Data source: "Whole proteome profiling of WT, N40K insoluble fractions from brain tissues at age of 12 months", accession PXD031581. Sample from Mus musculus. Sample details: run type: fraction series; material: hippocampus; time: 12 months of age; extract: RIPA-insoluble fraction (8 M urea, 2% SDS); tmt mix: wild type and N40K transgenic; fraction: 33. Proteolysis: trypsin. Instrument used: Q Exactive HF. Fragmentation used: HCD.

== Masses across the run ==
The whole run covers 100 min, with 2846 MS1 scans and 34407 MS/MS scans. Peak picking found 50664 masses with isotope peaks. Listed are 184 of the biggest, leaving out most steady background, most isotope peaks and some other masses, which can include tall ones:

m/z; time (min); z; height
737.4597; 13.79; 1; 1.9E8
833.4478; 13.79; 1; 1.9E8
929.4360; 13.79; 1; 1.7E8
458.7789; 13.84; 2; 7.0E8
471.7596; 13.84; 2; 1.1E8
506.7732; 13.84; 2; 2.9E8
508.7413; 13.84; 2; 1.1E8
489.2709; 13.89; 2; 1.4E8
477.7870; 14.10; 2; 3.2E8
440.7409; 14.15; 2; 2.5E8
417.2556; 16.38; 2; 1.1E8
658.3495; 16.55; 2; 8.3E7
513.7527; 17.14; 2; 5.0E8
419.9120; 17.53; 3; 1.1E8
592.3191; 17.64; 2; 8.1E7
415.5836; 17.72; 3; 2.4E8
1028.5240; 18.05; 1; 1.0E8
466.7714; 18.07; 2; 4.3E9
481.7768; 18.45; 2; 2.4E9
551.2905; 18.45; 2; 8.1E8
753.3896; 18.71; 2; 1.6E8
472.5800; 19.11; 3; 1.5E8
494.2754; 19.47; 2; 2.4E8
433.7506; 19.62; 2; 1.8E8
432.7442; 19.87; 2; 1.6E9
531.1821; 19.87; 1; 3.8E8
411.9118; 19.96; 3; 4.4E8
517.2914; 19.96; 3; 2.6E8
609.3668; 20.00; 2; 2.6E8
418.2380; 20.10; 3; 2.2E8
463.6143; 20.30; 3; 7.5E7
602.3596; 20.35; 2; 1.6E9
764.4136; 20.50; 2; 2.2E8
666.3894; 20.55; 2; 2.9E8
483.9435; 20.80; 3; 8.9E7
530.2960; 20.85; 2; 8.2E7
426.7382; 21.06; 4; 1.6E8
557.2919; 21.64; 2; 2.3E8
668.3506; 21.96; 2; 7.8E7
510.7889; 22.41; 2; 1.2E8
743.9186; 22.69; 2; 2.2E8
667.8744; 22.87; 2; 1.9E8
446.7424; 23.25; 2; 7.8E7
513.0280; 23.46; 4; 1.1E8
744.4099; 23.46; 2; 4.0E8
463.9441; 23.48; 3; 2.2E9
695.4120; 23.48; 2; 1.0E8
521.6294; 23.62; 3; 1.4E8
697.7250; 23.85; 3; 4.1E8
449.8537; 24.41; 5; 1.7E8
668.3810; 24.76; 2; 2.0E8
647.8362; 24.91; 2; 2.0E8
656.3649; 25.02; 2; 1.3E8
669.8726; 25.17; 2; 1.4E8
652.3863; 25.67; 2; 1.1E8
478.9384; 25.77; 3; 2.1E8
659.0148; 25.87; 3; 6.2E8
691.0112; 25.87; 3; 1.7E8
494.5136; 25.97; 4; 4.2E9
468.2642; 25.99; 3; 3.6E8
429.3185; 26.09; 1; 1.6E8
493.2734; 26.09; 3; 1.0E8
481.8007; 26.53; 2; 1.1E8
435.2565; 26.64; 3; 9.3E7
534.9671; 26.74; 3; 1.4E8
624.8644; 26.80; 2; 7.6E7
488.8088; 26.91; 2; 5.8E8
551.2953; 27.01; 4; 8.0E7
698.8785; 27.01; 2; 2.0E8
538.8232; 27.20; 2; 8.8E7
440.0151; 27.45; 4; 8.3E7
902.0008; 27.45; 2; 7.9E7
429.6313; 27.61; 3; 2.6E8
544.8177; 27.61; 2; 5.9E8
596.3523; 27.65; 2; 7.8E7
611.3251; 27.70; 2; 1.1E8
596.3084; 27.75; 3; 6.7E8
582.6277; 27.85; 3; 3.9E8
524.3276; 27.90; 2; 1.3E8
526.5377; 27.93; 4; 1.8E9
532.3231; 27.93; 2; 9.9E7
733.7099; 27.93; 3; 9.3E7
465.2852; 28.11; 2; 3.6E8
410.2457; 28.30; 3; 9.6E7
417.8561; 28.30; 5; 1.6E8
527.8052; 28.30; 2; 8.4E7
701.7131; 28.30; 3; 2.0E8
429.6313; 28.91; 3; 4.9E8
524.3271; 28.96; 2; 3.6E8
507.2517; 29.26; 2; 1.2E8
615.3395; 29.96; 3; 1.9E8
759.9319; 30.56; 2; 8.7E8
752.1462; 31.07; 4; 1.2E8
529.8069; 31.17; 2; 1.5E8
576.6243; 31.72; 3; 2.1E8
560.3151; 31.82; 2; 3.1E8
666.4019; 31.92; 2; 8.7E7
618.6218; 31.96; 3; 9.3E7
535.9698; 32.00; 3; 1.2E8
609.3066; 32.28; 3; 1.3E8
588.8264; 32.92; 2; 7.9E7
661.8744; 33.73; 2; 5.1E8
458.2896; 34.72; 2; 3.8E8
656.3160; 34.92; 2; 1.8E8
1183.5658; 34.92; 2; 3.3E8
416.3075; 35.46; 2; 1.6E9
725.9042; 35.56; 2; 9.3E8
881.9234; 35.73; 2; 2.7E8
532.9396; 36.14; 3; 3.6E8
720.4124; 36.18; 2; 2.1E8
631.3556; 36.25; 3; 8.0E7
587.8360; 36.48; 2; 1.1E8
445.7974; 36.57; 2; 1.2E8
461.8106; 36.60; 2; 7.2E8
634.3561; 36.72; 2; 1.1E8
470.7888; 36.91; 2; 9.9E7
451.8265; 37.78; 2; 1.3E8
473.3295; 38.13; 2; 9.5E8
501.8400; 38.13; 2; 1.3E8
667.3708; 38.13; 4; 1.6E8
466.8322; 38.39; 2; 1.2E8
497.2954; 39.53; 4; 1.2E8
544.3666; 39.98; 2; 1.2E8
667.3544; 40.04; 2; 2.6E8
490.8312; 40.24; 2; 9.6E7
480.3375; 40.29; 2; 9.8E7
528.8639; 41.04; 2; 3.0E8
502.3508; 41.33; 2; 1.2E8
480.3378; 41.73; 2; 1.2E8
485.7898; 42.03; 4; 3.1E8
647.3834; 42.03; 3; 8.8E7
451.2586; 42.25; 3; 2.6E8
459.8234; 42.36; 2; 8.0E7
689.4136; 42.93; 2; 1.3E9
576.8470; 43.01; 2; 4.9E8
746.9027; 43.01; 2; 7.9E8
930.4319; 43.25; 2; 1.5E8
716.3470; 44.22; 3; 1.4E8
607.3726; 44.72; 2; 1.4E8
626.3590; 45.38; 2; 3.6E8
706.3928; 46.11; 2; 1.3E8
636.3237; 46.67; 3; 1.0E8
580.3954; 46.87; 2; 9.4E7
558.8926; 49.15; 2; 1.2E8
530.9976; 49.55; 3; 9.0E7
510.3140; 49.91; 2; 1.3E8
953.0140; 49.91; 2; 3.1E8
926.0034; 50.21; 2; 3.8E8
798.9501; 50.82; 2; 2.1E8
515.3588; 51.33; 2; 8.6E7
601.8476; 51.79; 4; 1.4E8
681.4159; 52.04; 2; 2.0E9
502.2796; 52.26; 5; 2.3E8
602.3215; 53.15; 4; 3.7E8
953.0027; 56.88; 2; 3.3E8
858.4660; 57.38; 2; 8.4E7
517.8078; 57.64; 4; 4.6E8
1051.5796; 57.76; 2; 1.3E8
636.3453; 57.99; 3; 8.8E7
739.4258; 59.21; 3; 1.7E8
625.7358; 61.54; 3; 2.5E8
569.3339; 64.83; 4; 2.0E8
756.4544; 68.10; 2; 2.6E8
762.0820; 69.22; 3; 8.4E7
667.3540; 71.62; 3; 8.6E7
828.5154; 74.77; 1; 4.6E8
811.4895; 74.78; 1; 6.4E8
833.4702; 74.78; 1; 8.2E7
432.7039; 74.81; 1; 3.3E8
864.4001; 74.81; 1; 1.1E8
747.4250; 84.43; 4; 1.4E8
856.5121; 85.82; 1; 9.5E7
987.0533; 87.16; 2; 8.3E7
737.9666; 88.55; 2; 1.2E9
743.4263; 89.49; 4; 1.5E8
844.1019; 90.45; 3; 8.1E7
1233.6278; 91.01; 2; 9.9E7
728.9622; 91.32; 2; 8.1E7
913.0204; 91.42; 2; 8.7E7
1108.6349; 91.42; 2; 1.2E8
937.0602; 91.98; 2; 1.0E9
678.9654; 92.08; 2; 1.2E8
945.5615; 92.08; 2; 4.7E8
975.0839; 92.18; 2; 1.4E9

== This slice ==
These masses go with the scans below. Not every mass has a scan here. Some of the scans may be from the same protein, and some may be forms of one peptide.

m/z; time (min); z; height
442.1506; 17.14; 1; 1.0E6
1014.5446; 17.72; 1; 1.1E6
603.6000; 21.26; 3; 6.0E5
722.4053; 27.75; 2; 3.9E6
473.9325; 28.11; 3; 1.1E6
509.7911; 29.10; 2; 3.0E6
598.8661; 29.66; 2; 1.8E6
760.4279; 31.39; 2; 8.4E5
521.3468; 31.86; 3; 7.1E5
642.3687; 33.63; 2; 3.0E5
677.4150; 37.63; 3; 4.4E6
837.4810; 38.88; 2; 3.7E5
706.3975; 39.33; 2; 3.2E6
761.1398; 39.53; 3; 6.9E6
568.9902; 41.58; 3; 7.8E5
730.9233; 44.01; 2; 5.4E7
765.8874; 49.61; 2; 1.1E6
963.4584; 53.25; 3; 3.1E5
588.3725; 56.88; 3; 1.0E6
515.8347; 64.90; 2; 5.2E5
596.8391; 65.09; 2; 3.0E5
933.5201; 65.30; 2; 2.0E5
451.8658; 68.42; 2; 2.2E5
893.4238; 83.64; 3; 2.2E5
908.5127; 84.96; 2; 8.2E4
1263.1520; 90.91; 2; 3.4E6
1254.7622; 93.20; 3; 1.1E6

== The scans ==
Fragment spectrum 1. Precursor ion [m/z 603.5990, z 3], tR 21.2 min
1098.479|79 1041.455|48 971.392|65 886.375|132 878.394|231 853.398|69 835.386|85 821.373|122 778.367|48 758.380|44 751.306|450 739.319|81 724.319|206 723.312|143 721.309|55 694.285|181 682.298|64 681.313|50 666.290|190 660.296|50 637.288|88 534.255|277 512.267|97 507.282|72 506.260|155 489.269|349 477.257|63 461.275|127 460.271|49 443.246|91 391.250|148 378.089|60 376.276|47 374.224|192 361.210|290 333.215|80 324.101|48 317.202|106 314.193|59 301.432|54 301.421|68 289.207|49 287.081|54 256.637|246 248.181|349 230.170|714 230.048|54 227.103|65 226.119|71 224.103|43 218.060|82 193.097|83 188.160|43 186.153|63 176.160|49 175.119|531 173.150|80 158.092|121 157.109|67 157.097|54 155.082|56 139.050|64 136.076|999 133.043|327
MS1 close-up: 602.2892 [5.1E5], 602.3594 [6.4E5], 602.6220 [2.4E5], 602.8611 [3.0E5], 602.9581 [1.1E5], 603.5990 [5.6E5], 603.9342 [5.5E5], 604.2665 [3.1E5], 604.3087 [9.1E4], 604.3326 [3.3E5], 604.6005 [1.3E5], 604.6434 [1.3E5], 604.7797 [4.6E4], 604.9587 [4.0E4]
Peak assignments: y1 +R at 175.119, b1 +(+229.16)-S at 317.202, b2 +G at 374.224, b3 +C(+57.02) at 534.255, b4 +C(+57.02) at 694.285, b5 +G at 751.306, b7 +YG at 971.392, y1-H2O at 157.109, y1-NH3 at 158.092, y2-NH3 at 314.193, y3-NH3 at 477.257, y4-NH3 at 637.288, y5-NH3 at 724.319, y6-NH3 at 821.373, y7-NH3 at 878.394, y8-NH3 at 1041.455, y9-NH3 at 1098.479, a1 at 289.207, a3 at 506.260, a4 at 666.290, a5 at 723.312, internal GP at 155.082, internal GC(+57.02) at 218.060, internal C(+57.02)Y at 324.101, internal GC(+57.02)C(+57.02) at 378.089, immonium C(cam) at 133.043, immonium Y at 136.076, whole tag at 230.170
Sequences that fit:
  (+229.16)-SGC(+57.02)C(+57.02)GYGPSC(+57.02)YRR, probability 0.99

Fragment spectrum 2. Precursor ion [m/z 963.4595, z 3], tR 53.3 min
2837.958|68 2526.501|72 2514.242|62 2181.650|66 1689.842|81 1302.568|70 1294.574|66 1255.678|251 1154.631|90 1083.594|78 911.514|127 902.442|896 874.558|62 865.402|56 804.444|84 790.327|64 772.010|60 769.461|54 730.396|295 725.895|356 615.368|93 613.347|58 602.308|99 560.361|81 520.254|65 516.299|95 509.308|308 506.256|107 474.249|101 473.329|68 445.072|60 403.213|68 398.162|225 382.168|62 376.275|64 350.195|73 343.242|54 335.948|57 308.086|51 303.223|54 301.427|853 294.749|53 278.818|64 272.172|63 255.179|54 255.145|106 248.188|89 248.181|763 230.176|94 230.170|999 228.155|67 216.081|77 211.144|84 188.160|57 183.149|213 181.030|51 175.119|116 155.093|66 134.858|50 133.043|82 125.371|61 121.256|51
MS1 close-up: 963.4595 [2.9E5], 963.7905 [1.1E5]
Peak assignments: y1 +R at 175.119, y2 +P at 272.172, y3 +M at 403.213, y4 +A at 474.249, y5 +Q at 602.308, y8 +PLV at 911.514, y10 +TA at 1083.594, y11 +A at 1154.631, y12 +T at 1255.678, y16 at 1689.842, b3 +(+229.16)-TQG at 516.299, b4 +V at 615.368, b5 +D at 730.396, b7 +GD at 902.442, b8++ +H at 520.254, y2-NH3 at 255.145, a1 at 303.223, internal PLVQA at 509.308, immonium C(cam) at 133.043, whole tag at 230.170
Sequences that fit:
  (+229.16)-TQGVDGDHC(+57.02)MTSDTATAPLVQAMPR, probability 0.99

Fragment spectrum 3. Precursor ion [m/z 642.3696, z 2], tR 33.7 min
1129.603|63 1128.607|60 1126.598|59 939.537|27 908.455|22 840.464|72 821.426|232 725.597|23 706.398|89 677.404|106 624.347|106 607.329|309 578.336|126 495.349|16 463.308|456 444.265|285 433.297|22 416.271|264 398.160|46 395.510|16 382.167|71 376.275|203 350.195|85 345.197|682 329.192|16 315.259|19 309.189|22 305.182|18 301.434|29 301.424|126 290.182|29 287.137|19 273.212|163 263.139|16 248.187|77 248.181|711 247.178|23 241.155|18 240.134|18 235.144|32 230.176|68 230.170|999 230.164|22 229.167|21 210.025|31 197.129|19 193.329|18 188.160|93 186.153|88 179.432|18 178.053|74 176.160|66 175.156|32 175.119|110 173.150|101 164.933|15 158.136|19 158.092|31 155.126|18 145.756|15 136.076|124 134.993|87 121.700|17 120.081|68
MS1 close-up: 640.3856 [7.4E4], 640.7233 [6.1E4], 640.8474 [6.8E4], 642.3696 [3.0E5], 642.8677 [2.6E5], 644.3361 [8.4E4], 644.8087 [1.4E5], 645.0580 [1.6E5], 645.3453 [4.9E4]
Peak assignments: y1 +K(+229.16) at 376.275, y2 +S at 463.308, y3 +D at 578.336, y4 +V at 677.404, y5 +Y at 840.464, y6 +V at 939.537, b1 +(+229.16)-D at 345.197, b2 +V at 444.265, b3 +Y at 607.329, b4 +V at 706.398, b5 +D at 821.426, b6 +S at 908.455, a2 at 416.271, internal VY-CO at 235.144, internal VY at 263.139, immonium Y at 136.076, whole tag at 230.170
Sequences that fit:
  (+229.16)-DVYVDSK(+229.16), probability 0.99

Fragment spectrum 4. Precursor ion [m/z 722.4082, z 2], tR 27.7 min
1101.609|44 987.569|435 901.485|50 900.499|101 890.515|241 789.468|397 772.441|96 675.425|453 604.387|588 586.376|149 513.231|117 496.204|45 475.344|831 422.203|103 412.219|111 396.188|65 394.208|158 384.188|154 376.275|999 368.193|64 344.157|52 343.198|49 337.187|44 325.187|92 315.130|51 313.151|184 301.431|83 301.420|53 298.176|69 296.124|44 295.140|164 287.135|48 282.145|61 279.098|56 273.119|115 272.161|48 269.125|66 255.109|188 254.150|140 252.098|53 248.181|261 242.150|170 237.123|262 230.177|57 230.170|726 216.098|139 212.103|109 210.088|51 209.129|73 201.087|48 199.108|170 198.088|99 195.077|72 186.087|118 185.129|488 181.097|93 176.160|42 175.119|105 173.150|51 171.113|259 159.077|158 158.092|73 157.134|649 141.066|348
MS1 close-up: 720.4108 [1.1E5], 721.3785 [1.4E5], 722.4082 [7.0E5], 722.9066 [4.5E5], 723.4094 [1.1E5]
Peak assignments: y1 +K(+229.16) at 376.275, y2 +V at 475.344, y3 +E at 604.387, y4 +A at 675.425, y5 +N at 789.468, y6 +T at 890.515, y7 +P at 987.569, y8 +N at 1101.609, b2 +AL at 185.129, b3 +G at 242.150, b4 +T at 343.198, y3-H2O at 586.376, y5-NH3 at 772.441, b4-H2O at 325.187, a2 at 157.134, internal GT-H2O at 141.066, internal NA-CO at 158.092, internal GT at 159.077, internal LG at 171.113, internal PT-H2O at 181.097, internal NA at 186.087, internal TN-H2O at 198.088, internal PT at 199.108, internal AE at 201.087, internal NP at 212.103, internal TN at 216.098, internal LGT-H2O at 254.150, internal GTN-H2O at 255.109, internal TNA-H2O at 269.125, internal LGT at 272.161, internal GTN at 273.119, internal TNA at 287.135, internal TNP-H2O at 295.140, internal TNP at 313.151, internal NAE at 315.130, internal PTNA at 384.188, internal PTNAE at 513.231, whole tag at 230.170
Sequences that fit:
  ALGTNPTNAEVK(+229.16), probability 0.99

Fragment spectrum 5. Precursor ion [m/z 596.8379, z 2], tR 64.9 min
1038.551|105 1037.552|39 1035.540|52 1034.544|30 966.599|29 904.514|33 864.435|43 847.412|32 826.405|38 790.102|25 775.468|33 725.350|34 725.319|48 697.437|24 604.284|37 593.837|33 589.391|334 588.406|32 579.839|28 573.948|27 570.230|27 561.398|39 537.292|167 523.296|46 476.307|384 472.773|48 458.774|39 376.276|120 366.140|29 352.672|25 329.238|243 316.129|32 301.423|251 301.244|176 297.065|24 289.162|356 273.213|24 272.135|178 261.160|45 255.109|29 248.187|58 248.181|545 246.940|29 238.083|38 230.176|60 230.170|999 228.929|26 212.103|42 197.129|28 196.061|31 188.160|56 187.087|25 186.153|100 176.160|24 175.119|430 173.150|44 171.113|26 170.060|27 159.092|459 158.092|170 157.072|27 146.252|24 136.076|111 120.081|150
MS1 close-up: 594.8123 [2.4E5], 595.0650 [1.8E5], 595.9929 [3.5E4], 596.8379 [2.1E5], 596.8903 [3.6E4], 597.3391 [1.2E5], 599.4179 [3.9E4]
Peak assignments: y1 +R at 175.119, y2 +N at 289.162, y4 +WE at 604.284, y6 +FL at 864.435, b1 +(+229.16)-V at 329.238, b2 +F at 476.307, b3 +L at 589.391, b4 +W at 775.468, b5 +E at 904.514, y1-NH3 at 158.092, y2-NH3 at 272.135, y6-NH3 at 847.412, a1 at 301.244, a3 at 561.398, internal FL at 261.160, internal WE at 316.129, immonium F at 120.081, immonium W at 159.092, whole tag at 230.170
Sequences that fit:
  (+229.16)-VFLWENR, probability 0.99

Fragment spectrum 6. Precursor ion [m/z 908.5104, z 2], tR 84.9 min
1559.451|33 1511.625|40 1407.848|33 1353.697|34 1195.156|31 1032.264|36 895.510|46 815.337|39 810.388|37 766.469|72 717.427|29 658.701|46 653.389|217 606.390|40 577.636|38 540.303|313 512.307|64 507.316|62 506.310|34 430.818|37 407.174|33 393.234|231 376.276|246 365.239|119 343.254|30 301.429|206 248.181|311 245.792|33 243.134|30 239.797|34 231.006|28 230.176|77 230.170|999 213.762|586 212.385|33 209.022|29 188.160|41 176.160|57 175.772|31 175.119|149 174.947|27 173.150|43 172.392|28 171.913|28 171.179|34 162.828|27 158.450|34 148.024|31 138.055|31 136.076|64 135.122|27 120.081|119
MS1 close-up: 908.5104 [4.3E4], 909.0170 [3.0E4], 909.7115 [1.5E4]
Peak assignments: y1 +K(+229.16) at 376.276, y2 +M at 507.316, y3 +V at 606.390, b1 +(+229.16)-Y at 393.234, b2 +F at 540.303, b3 +L at 653.389, b4 +L at 766.469, b5 +E at 895.510, a1 at 365.239, a2 at 512.307, immonium F at 120.081, immonium Y at 136.076, whole tag at 230.170
Sequences that fit:
  (+229.16)-YFLLENNSVMK(+229.16), probability 0.99

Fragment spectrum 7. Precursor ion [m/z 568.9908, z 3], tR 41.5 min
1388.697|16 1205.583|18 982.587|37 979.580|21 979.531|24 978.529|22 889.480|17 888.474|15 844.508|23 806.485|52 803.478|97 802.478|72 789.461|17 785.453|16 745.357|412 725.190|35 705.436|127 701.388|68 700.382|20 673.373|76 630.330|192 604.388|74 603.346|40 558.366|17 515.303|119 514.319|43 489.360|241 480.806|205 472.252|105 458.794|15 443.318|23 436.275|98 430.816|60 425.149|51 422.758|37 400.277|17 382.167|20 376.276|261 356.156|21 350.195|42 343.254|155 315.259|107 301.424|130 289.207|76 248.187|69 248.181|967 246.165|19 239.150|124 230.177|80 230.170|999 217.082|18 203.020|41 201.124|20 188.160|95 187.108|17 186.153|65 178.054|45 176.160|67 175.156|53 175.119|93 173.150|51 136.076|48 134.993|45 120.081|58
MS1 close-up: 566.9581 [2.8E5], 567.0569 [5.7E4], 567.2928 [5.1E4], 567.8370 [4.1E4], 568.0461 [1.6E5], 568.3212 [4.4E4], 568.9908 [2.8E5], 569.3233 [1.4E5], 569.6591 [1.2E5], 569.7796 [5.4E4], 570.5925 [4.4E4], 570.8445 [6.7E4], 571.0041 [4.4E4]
Peak assignments: y1 +K(+229.16) at 376.276, y2 +L at 489.360, y3 +D at 604.388, y4 +T at 705.436, y6++ +VR at 480.806, b1 +(+229.16)-L at 343.254, b2 +G at 400.277, b3 +D at 515.303, b4 +D at 630.330, b5 +D at 745.357, y5-NH3 at 844.508, y5-NH3++ at 422.758, a1 at 315.259, internal DVRT at 472.252, whole tag at 230.170
Sequences that fit:
  (+229.16)-LGDDDVRTDLK(+229.16), probability 0.99

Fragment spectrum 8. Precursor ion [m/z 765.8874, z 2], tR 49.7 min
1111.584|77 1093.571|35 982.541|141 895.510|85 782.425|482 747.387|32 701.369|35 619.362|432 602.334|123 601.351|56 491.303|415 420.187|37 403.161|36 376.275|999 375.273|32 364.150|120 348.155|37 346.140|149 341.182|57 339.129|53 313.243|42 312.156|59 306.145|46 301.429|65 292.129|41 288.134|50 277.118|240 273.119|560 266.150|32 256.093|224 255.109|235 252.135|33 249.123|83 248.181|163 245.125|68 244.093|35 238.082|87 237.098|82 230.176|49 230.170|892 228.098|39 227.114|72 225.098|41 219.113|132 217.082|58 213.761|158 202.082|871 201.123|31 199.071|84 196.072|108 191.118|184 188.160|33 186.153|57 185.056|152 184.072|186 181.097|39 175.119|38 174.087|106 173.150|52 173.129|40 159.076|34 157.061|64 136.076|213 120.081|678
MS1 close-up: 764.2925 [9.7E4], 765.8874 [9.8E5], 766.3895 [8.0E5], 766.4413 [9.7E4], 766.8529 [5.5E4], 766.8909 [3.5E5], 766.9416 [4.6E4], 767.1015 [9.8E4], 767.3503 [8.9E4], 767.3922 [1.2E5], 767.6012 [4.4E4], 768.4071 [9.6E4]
Peak assignments: y1 +K(+229.16) at 376.275, y2 +D at 491.303, y3 +Q at 619.362, y4 +Y at 782.425, y5 +L at 895.510, y6 +S at 982.541, y7 +E at 1111.584, b2 +NS at 202.082, b3 +A at 273.119, b4 +F at 420.187, y3-H2O at 601.351, y3-NH3 at 602.334, y7-H2O at 1093.571, b2-H2O at 184.072, b2-NH3 at 185.056, b3-H2O at 255.109, b3-NH3 at 256.093, b4-NH3 at 403.161, a2 at 174.087, a3 at 245.125, internal SA at 159.076, internal SL-CO at 173.129, internal AF-CO at 191.118, internal ES-H2O at 199.071, internal SL at 201.123, internal ES at 217.082, internal AF at 219.113, internal QD at 244.093, internal FE-CO at 249.123, internal FE at 277.118, internal SAF-H2O at 288.134, internal YQ at 292.129, internal SAF at 306.145, internal FES-H2O at 346.140, internal AFE at 348.155, internal FES at 364.150, immonium F at 120.081, immonium Y at 136.076, whole tag at 230.170
Sequences that fit:
  NSAFESLYQDK(+229.16), probability 0.99

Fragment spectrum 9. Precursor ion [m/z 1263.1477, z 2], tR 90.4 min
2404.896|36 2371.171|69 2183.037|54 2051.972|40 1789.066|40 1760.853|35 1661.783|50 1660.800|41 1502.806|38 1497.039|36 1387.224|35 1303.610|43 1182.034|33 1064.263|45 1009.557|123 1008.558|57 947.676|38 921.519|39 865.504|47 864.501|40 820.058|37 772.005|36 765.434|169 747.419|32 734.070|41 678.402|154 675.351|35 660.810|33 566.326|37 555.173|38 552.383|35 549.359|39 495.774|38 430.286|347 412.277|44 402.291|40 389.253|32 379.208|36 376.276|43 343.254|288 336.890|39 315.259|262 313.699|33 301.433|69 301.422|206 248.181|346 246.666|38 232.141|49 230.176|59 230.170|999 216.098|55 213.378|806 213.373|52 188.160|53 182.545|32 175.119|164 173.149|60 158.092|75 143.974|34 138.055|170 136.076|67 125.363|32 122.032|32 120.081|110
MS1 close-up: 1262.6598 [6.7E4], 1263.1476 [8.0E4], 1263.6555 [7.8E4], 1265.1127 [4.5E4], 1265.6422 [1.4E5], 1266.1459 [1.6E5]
Peak assignments: y1 +R at 175.119, y2 +G at 232.141, y3 +F at 379.208, y16 at 1661.783, y17 +V at 1760.853, y21 at 2183.037, b1 +(+229.16)-L at 343.254, b2 +S at 430.286, b4 +FT at 678.402, b5 +S at 765.434, b6 +V at 864.501, b7 +G at 921.519, b8 +S at 1008.558, y1-NH3 at 158.092, y6-H2O at 675.351, b2-H2O at 412.277, b5-H2O at 747.419, a1 at 315.259, a2 at 402.291, a3 at 549.359, immonium F at 120.081, immonium Y at 136.076, whole tag at 230.170
Sequences that fit:
  (+229.16)-LSFTSVGSITSGYSQ(+0.98)SSQVFGR, probability 0.50
  (+229.16)-LSFTSVGSITSGYSQSSQ(+0.98)VFGR, probability 0.40
The peaks do not settle the modification site.

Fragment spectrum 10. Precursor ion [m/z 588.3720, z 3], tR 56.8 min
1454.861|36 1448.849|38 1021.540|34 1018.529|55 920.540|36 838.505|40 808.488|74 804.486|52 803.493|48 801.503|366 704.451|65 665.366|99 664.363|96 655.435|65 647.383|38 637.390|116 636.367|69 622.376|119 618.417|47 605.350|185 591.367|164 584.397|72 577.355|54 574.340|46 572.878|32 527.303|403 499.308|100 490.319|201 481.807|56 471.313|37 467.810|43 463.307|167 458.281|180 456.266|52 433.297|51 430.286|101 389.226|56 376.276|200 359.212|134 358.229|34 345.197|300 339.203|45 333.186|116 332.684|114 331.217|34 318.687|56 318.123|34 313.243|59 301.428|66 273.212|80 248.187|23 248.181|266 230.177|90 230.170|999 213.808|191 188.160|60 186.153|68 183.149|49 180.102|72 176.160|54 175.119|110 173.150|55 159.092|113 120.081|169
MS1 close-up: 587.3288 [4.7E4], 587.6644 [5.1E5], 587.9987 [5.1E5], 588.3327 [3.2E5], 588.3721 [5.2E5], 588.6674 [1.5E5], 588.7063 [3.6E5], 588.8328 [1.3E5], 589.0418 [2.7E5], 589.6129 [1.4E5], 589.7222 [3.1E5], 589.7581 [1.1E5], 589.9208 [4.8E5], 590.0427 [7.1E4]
Peak assignments: y1 +K(+229.16) at 376.276, y2 +S at 463.307, y3 +Q at 591.367, y4 +I at 704.451, y5 +P at 801.503, b1 +(+229.16)-D at 345.197, b2 +L at 458.281, b3 +F at 605.350, b4++ +K(+229.16) at 481.807, y3-NH3 at 574.340, a2 at 430.286, a3 at 577.355, internal PIQ at 339.203, internal LFK(+229.16) at 618.417, immonium F at 120.081, whole tag at 230.170
Sequences that fit:
  (+229.16)-DLFK(+229.16)PIQSK(+229.16), probability 0.99

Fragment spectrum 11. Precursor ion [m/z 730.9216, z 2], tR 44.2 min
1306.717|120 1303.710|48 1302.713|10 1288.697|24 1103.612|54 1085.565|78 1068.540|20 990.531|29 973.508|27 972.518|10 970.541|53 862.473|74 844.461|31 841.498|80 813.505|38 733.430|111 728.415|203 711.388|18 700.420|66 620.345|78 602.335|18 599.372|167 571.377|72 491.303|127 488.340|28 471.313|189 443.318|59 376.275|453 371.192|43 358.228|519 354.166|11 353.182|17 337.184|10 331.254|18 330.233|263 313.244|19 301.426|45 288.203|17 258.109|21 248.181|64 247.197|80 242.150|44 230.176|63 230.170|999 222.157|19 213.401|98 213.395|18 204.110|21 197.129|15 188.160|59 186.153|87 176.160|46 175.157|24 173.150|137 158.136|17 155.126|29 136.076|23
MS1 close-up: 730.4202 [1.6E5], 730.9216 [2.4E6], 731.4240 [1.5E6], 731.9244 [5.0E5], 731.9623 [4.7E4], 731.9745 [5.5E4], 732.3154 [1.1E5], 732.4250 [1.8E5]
Peak assignments: y1 +K(+229.16) at 376.275, y2 +D at 491.303, y3 +E at 620.345, y4 +L at 733.430, y5 +E at 862.473, y6 +Q at 990.531, y7 +L at 1103.612, b1 +(+229.16)-Q at 358.228, b2 +L at 471.313, b3 +Q at 599.372, b4 +E at 728.415, b5 +L at 841.498, b6 +E at 970.541, b7 +D at 1085.565, y3-H2O at 602.335, y5-H2O at 844.461, y6-H2O at 972.518, y6-NH3 at 973.508, b4-NH3 at 711.388, b7-NH3 at 1068.540, a1 at 330.233, a2 at 443.318, a3 at 571.377, a4 at 700.420, a5 at 813.505, internal LQ at 242.150, internal QE at 258.109, internal LQE-H2O at 353.182, internal LQE at 371.192, whole tag at 230.170
Sequences that fit:
  (+229.16)-QLQELEDK(+229.16), probability 0.99

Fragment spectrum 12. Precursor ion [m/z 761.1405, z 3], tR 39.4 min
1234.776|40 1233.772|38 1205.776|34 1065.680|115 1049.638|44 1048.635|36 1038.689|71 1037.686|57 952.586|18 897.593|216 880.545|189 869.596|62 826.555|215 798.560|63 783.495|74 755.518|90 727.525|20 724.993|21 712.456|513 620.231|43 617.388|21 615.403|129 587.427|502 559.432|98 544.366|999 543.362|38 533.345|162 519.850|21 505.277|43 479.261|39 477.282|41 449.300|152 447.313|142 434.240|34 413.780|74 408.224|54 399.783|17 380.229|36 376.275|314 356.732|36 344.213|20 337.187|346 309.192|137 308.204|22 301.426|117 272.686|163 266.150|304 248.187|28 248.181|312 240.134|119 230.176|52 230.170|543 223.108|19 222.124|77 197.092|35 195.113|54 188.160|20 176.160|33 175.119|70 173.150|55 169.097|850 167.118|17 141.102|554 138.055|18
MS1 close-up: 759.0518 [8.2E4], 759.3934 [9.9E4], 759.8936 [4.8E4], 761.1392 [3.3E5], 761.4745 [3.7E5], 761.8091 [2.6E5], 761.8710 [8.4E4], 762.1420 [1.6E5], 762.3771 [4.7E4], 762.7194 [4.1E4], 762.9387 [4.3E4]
Peak assignments: y1 +K(+229.16) at 376.275, y2 +A at 447.313, y3 +P at 544.366, y3++ at 272.686, y4 +A at 615.403, y4++ at 308.204, y5 +P at 712.456, y5++ at 356.732, y6 +A at 783.495, y7 +P at 880.545, y9 +PA at 1048.635, b1 +(+229.16)-K(+229.16) at 587.427, b3 +PA at 755.518, b4 +A at 826.555, b4++ at 413.780, b5 +A at 897.593, b5++ at 449.300, b7 +PA at 1065.680, b7++ at 533.345, b9 +PA at 1233.772, b9++ at 617.388, a1 at 559.432, a3 at 727.525, a4 at 798.560, a5 at 869.596, a7 at 1037.686, a9 at 1205.776, internal PA-CO at 141.102, internal PA at 169.097, internal PAA at 240.134, internal PAP at 266.150, internal APAP at 337.187, internal PAAAP at 408.224, internal PAPAP at 434.240, internal PAAAPA at 479.261, internal PAPAPA at 505.277, whole tag at 230.170, a7 M+1 at 1038.689, y9 M+1 at 1049.638, b9 M+1 at 1234.776
Sequences that fit:
  (+229.16)-K(+229.16)PAAAPAPAPAPAPAPAK(+229.16), probability 0.99

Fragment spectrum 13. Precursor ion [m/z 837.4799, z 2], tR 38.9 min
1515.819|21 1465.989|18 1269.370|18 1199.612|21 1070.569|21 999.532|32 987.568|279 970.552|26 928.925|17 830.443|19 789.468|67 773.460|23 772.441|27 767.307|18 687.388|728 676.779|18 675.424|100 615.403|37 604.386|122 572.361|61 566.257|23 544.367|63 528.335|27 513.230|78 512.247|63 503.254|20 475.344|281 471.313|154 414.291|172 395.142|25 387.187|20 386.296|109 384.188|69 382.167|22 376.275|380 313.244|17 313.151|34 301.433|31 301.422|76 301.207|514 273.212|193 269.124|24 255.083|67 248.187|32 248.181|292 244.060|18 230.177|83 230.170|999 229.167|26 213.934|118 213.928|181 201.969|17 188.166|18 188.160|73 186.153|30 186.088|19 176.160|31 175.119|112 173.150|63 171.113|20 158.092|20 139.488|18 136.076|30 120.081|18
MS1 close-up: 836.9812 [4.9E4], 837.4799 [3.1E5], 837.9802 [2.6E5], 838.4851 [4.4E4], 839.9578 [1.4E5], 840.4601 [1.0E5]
Relative to scan 4, this peptide measures about 230.14 Da heavier. Shared peaks include that scan's y1, y2, y3, y4, y5 and y7.
Peak assignments: y1 +K(+229.16) at 376.275, y2 +V at 475.344, y3 +E at 604.386, y4 +A at 675.424, y5 +N at 789.468, y7 +PT at 987.568, b1 +(+229.16)-A at 301.207, b2 +L at 414.291, b3 +G at 471.313, b4 +T at 572.361, b5 +N(+0.98) at 687.388, b8 +PTN at 999.532, b9 +A at 1070.569, b10 +E at 1199.612, y5-NH3 at 772.441, a1 at 273.212, a2 at 386.296, a4 at 544.367, internal NA-CO at 158.092, internal LG at 171.113, internal NA at 186.088, internal PTN at 313.151, internal PTNA at 384.188, internal LGTN(+0.98) at 387.187, internal PTNAE at 513.230, whole tag at 230.170
Sequences that fit:
  (+229.16)-ALGTN(+0.98)PTNAEVK(+229.16), probability 0.99

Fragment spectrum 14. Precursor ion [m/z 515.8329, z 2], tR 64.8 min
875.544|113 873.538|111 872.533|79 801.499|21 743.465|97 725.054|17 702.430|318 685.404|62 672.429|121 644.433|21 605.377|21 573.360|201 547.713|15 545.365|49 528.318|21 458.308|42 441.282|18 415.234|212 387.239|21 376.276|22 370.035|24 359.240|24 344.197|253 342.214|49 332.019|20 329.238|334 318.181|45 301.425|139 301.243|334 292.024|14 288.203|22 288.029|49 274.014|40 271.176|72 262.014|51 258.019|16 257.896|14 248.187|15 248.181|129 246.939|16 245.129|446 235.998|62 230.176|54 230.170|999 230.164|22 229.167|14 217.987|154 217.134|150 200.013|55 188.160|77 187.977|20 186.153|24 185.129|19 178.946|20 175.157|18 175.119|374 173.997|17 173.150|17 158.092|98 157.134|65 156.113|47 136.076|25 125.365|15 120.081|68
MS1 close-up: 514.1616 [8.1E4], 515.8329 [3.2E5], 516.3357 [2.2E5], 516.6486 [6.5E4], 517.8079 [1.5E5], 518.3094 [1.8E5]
Peak assignments: y1 +R at 175.119, y2 +I at 288.203, y3 +A at 359.240, y4 +V at 458.308, y5 +F at 605.377, y6 +P at 702.430, b1 +(+229.16)-V at 329.238, b3 +PF at 573.360, b4 +V at 672.429, b5 +A at 743.465, y1-NH3 at 158.092, y2-NH3 at 271.176, y3-NH3 at 342.214, y4-NH3 at 441.282, y6-NH3 at 685.404, a1 at 301.243, a3 at 545.365, a4 at 644.433, internal FVA at 318.181, internal PFV at 344.197, internal PFVA at 415.234, internal PFVAI at 528.318, immonium F at 120.081, whole tag at 230.170
Sequences that fit:
  (+229.16)-VPFVAIR, probability 0.99

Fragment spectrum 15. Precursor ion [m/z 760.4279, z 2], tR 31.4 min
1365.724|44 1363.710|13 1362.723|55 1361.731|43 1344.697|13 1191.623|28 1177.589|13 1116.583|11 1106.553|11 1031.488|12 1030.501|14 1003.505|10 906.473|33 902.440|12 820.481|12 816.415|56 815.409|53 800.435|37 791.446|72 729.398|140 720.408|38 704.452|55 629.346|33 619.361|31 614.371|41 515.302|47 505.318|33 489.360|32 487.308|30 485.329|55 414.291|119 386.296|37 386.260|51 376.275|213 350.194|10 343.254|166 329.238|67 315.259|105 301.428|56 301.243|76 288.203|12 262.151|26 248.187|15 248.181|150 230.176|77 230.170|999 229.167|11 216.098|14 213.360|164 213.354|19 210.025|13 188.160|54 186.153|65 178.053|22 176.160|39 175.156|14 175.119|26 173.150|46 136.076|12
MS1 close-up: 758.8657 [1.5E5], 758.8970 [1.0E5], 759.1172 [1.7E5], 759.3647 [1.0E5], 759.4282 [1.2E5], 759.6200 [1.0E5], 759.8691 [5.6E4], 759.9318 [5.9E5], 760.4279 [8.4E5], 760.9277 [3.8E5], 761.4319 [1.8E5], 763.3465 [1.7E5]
Peak assignments: y1 +K(+229.16) at 376.275, y2 +E at 505.318, y3 +N at 619.361, y4 +T at 720.408, y5 +A at 791.446, y6 +D at 906.473, y8 +AE at 1106.553, y9 +A at 1177.589, b1 +(+229.16)-L at 343.254, b2 +A at 414.291, b3 +A at 485.329, b4 +E at 614.371, b5 +D at 729.398, b6 +A at 800.435, y2-H2O at 487.308, a1 at 315.259, a2 at 386.296, whole tag at 230.170
Sequences that fit:
  (+229.16)-LAAEDATNEK(+229.16), probability 0.90
Probably mixed in: (+229.16)-VGENADSQIK(+229.16) [z=2] - b2 at 386.260, y2 at 489.360, b3 at 515.302, b4 at 629.346, y4 at 704.452, b6 at 815.409, b7 at 902.440, b8 at 1030.501

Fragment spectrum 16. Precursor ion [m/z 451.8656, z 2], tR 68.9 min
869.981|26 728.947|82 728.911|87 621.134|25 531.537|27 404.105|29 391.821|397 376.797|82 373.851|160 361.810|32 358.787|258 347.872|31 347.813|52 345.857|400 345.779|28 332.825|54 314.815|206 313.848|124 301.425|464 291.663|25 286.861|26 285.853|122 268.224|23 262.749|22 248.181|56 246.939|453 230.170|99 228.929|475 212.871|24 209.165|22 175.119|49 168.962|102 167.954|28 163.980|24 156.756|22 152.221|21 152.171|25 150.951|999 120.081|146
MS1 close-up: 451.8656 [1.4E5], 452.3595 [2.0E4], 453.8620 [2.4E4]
Peak assignments: no assignments
Sequences that fit: no reliable match

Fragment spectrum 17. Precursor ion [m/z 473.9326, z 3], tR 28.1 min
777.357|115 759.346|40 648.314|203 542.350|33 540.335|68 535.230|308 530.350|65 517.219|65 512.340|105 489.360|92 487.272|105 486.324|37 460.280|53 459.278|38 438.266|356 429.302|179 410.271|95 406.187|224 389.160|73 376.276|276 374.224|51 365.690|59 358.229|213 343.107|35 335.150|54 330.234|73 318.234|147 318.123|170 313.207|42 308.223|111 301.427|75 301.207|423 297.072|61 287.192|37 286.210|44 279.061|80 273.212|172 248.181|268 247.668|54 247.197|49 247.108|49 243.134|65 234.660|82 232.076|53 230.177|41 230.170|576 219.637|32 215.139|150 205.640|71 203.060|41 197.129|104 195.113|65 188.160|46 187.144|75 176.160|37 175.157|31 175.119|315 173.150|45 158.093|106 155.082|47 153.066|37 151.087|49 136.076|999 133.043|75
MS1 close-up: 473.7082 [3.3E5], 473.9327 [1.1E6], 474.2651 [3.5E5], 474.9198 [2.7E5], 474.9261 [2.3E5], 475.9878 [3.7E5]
Peak assignments: y1 +R at 175.119, y2 +C(+57.02) at 335.150, y3 +A at 406.187, y4 +E at 535.230, y5 +I at 648.314, y6 +E at 777.357, b2 +AK(+229.16) at 429.302, b3 +T at 530.350, y1-NH3 at 158.093, y2-NH3 at 318.123, y3-NH3 at 389.160, y4-H2O at 517.219, y6-H2O at 759.346, b3-H2O at 512.340, immonium C(cam) at 133.043, whole tag at 230.170
Sequences that fit:
  AK(+229.16)TLEIEAC(+57.02)R, probability 0.99

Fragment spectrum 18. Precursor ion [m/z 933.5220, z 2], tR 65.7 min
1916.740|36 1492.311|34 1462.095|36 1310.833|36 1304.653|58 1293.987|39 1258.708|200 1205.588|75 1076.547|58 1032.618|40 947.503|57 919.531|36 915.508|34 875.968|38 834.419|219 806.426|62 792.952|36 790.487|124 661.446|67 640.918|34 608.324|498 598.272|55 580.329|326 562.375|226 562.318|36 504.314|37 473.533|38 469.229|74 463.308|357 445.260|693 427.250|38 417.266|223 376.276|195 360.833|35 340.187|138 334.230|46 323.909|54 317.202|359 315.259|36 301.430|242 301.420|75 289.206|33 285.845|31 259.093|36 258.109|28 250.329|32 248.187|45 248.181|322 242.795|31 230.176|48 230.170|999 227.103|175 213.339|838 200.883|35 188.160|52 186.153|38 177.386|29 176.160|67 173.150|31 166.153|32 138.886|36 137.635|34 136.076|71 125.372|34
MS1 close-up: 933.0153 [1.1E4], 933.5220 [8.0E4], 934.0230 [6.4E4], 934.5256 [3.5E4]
Peak assignments: y1 +K(+229.16) at 376.276, y2 +S at 463.308, y3 +V at 562.375, y4 +V at 661.446, y5 +E at 790.487, y6 +E at 919.531, y7 +I at 1032.618, y9 +PE at 1258.708, b1 +(+229.16)-S at 317.202, b2 +Q at 445.260, b3 +Y at 608.324, b5 +PE at 834.419, b6 +I at 947.503, b7 +E at 1076.547, b8 +E at 1205.588, b9 +V at 1304.653, b2-H2O at 427.250, a1 at 289.206, a2 at 417.266, a3 at 580.329, a5 at 806.426, internal PE at 227.103, internal EE at 259.093, internal PEI at 340.187, internal PEIE at 469.229, internal PEIEE at 598.272, immonium Y at 136.076, whole tag at 230.170
Sequences that fit:
  (+229.16)-SQYPEIEEVVSK(+229.16), probability 0.99

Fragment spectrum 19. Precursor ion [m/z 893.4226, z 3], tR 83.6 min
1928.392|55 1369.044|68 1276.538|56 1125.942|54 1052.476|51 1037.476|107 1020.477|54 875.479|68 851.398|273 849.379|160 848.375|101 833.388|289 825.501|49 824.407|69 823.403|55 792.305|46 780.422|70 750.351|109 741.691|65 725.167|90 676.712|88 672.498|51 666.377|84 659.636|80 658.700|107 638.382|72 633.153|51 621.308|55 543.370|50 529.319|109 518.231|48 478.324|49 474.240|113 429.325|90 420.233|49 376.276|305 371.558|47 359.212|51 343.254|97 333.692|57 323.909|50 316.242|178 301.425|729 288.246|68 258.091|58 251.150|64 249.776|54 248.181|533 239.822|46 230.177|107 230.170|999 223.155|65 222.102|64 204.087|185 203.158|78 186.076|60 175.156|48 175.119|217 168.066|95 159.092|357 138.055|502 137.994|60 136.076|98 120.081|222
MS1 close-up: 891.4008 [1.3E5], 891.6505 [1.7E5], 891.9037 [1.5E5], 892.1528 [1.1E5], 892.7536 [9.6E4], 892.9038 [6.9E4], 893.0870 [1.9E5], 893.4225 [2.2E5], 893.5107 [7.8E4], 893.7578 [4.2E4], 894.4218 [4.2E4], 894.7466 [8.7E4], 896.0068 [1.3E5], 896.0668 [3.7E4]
Peak assignments: y1 +R at 175.119, y7 at 848.375, y11 at 1276.538, b1 +(+229.16)-E at 359.212, b2 +D at 474.240, b3 +F at 621.308, b4 +E at 750.351, b5 +T at 851.398, b6 +W at 1037.476, b5-H2O at 833.388, a5 at 823.403, immonium F at 120.081, immonium W at 159.092, whole tag at 230.170, a5 M+1 at 824.407, y7 M+1 at 849.379
Sequences that fit:
  (+229.16)-EDFETWHLLNQGEPC(+57.02)VMGER selected as M+2, probability 0.90

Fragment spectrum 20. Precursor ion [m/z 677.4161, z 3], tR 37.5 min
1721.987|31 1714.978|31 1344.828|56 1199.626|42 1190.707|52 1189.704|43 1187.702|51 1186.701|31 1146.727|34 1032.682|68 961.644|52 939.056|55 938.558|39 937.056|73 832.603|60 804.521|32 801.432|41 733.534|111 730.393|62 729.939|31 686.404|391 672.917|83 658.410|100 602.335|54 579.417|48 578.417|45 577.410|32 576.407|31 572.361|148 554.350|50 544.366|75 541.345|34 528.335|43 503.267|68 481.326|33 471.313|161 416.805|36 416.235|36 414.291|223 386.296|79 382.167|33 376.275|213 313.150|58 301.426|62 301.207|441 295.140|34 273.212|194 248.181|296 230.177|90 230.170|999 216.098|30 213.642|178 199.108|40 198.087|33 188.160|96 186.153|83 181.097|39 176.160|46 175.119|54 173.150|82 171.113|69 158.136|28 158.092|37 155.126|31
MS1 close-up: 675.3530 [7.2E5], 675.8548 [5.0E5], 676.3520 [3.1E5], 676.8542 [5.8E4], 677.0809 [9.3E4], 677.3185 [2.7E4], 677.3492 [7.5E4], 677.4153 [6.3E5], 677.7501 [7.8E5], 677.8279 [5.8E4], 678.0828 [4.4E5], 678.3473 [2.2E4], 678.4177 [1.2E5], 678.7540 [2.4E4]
Compared with scan 13, the neutral mass is about 356.28 Da heavier. Recurring here: scan 13's b1, b2, b3, b4 and y1.
Peak assignments: y1 +K(+229.16) at 376.275, y2 +K(+229.16) at 733.534, y3 +V at 832.603, y3++ at 416.805, y4 +E at 961.644, y4++ at 481.326, y5 +A at 1032.682, y6 +N at 1146.727, y8 +PT at 1344.828, y8++ at 672.917, y9++ +N at 729.939, b1 +(+229.16)-A at 301.207, b2 +L at 414.291, b3 +G at 471.313, b4 +T at 572.361, b5 +N at 686.404, b4-H2O at 554.350, a1 at 273.212, a2 at 386.296, a4 at 544.366, a5 at 658.410, internal LG at 171.113, internal PT-H2O at 181.097, internal TN-H2O at 198.087, internal PT at 199.108, internal TN at 216.098, internal TNP-H2O at 295.140, internal TNP at 313.150, whole tag at 230.170
Sequences that fit:
  (+229.16)-ALGTNPTNAEVK(+229.16)K(+229.16), probability 0.99

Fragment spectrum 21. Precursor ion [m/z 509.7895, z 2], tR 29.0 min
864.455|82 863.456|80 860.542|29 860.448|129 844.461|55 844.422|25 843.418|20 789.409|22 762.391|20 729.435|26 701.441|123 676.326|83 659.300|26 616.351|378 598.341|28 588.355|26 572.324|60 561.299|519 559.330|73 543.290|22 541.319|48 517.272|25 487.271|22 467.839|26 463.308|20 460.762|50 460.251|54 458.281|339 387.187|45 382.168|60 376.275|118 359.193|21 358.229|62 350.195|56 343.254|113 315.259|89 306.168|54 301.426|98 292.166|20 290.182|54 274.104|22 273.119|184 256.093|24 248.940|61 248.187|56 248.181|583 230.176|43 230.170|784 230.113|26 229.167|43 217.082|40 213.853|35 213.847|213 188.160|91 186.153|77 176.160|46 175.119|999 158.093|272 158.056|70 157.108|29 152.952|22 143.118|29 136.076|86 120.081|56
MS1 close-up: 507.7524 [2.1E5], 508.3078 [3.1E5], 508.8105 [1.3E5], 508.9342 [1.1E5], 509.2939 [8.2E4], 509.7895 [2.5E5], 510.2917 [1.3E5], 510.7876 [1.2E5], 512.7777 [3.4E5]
Peak assignments: y1 +R at 175.119, y4 +GID at 460.251, y5 +T at 561.299, y6 +D at 676.326, b1 +(+229.16)-L at 343.254, b2 +D at 458.281, b3 +T at 559.330, b4 +G at 616.351, b5 +I at 729.435, b6 +D at 844.461, y1-H2O at 157.108, y1-NH3 at 158.093, y2-NH3 at 273.119, y5-H2O at 543.290, y6-NH3 at 659.300, b3-H2O at 541.319, b4-H2O at 598.341, a1 at 315.259, a4 at 588.355, a5 at 701.441, internal DT at 217.082, internal DTG-H2O at 256.093, internal DTG at 274.104, internal DTGI at 387.187, whole tag at 230.170
Sequences that fit:
  (+229.16)-LDTGIDR, probability 0.99

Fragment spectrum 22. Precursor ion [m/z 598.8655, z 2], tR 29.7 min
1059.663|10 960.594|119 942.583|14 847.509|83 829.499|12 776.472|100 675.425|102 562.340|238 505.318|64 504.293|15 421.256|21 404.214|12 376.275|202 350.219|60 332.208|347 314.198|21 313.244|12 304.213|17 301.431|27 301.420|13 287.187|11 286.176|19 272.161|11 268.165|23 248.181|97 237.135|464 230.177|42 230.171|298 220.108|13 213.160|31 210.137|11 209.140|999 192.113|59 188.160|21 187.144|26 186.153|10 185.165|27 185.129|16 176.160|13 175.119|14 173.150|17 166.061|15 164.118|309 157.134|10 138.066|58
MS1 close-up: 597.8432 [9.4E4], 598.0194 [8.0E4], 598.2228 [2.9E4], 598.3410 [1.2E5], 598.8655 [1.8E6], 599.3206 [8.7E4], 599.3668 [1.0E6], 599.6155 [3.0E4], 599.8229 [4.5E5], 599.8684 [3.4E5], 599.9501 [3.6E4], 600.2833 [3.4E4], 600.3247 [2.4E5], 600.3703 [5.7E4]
Peak assignments: y1 +K(+229.16) at 376.275, y2 +E at 505.318, y3 +G at 562.340, y4 +L at 675.425, y5 +T at 776.472, y6 +A at 847.509, y7 +L at 960.594, y8 +V at 1059.663, b2 +HV at 237.135, b3 +L at 350.219, b4 +A at 421.256, y6-H2O at 829.499, y7-H2O at 942.583, b3-H2O at 332.208, b5-H2O at 504.293, a2 at 209.140, internal LA-CO at 157.134, internal LA at 185.129, internal VL-CO at 185.165, internal VL at 213.160, internal LAT-H2O at 268.165, internal TLG at 272.161, internal LAT at 286.176, whole tag at 230.171
Sequences that fit:
  HVLATLGEK(+229.16), probability 0.99

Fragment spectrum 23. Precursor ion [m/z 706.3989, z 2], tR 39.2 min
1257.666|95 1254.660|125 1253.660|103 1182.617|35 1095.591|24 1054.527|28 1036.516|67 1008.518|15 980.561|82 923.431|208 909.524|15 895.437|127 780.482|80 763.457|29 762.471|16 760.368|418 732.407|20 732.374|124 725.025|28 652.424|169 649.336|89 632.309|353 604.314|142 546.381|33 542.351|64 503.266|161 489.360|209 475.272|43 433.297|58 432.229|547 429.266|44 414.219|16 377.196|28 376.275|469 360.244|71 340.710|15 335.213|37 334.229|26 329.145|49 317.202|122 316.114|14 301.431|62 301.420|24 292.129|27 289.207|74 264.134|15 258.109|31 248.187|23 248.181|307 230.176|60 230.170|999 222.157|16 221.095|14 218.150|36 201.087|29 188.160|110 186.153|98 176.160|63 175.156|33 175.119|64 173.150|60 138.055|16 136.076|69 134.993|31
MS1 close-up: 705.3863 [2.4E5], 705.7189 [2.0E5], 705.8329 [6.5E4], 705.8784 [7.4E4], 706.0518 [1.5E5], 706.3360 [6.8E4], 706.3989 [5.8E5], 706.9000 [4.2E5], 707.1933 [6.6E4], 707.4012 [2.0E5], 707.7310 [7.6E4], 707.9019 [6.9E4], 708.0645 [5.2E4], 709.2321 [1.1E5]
Peak assignments: y1 +K(+229.16) at 376.275, y2 +L at 489.360, y3 +Y at 652.424, y4 +Q at 780.482, y5 +E at 909.524, y6 +A at 980.561, y7 +D at 1095.591, b1 +(+229.16)-S at 317.202, b2 +D at 432.229, b3 +A at 503.266, b4 +E at 632.309, b5 +Q at 760.368, b6 +Y at 923.431, b7 +L at 1036.516, y4-H2O at 762.471, y4-NH3 at 763.457, b2-H2O at 414.219, a1 at 289.207, a3 at 475.272, a4 at 604.314, a5 at 732.374, a6 at 895.437, a7 at 1008.518, internal AE at 201.087, internal EQ at 258.109, internal QY-CO at 264.134, internal QY at 292.129, internal DAE at 316.114, internal AEQ at 329.145, immonium Y at 136.076, whole tag at 230.170
Sequences that fit:
  (+229.16)-SDAEQYLK(+229.16), probability 0.99

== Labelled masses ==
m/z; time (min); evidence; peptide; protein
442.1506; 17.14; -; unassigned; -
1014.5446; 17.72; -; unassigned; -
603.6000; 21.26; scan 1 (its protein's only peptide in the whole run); (+229.16)-SGC(+57.02)C(+57.02)GYGPSC(+57.02)YRR; Krtap6-2 (or a close relative), a contaminant (rests on one peptide)
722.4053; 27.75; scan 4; ALGTNPTNAEVK(+229.16); Myl1
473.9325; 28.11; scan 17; AK(+229.16)TLEIEAC(+57.02)R; Nefl
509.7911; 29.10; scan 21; (+229.16)-LDTGIDR; Exoc5
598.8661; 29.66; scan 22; HVLATLGEK(+229.16); Myl1 (or a close relative)
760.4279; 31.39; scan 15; (+229.16)-LAAEDATNEK(+229.16); Nefl
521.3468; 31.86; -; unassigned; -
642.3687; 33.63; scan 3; (+229.16)-DVYVDSK(+229.16); Ndufaf4
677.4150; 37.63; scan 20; (+229.16)-ALGTNPTNAEVK(+229.16)K(+229.16); Myl1
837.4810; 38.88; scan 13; (+229.16)-ALGTN(+0.98)PTNAEVK(+229.16); Myl1
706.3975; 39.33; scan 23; (+229.16)-SDAEQYLK(+229.16); Exoc5
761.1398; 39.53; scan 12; (+229.16)-K(+229.16)PAAAPAPAPAPAPAPAK(+229.16); Myl1
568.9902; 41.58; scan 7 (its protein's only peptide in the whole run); (+229.16)-LGDDDVRTDLK(+229.16); Caprin1 (rests on one peptide)
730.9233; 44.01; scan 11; (+229.16)-QLQELEDK(+229.16); Nefl
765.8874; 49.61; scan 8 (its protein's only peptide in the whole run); NSAFESLYQDK(+229.16); Snrnp200 (rests on one peptide)
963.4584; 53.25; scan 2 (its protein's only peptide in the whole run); (+229.16)-TQGVDGDHC(+57.02)MTSDTATAPLVQAMPR; Trim35 (rests on one peptide)
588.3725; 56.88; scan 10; (+229.16)-DLFK(+229.16)PIQSK(+229.16); Pik3c2a
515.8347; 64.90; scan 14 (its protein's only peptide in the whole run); (+229.16)-VPFVAIR; Sorcs3 (rests on one peptide)
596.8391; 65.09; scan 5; (+229.16)-VFLWENR; Pik3c2a
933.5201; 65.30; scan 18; (+229.16)-SQYPEIEEVVSK(+229.16); Ndufaf4
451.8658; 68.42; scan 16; unassigned; -
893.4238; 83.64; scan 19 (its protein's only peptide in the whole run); (+229.16)-EDFETWHLLNQGEPC(+57.02)VMGER selected as M+2; Sorcs3 (rests on one peptide)
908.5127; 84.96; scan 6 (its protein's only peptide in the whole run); (+229.16)-YFLLENNSVMK(+229.16); Dpp10 (rests on one peptide)
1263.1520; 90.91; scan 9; (+229.16)-LSFTSVGSITSGYSQ(+0.98)SSQVFGR (site uncertain); Nefl
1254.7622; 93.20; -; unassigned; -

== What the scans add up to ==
- Scans 3 and 18: 2 peptides of NADH dehydrogenase [ubiquinone] 1 alpha subcomplex assembly factor 4 (Ndufaf4, Q9D1H6). These scans cover residues 45-56 and 67-73 of its 173 residues.
- Scans 4, 12, 13, 20 and 22: 4 peptides of Myosin light chain 1/3, skeletal muscle isoform (Myl1, P05977). These scans cover residues 9-26, 75-87 and 148-156 of its 188 residues. 1 of the peptides could also come from a close relative.
- Scans 5 and 10: 2 peptides of Phosphatidylinositol 4-phosphate 3-kinase C2 domain-containing subunit alpha (Pik3c2a, Q61194). These scans cover residues 719-727 and 893-899 of its 1686 residues.
- Scans 9, 11, 15 and 17: 4 peptides of Neurofilament light polypeptide (Nefl, P08551). These scans cover residues 148-157, 315-324, 333-340 and 401-422 of its 543 residues.
- Scans 14 and 19: 2 peptides of VPS10 domain-containing receptor SorCS3 (Sorcs3, Q8VI51). These scans cover residues 696-715 and 918-924 of its 1219 residues.
- Scans 21 and 23: 2 peptides of Exocyst complex component 5 (Exoc5, Q3TPX4). These scans cover residues 298-305 and 532-538 of its 708 residues.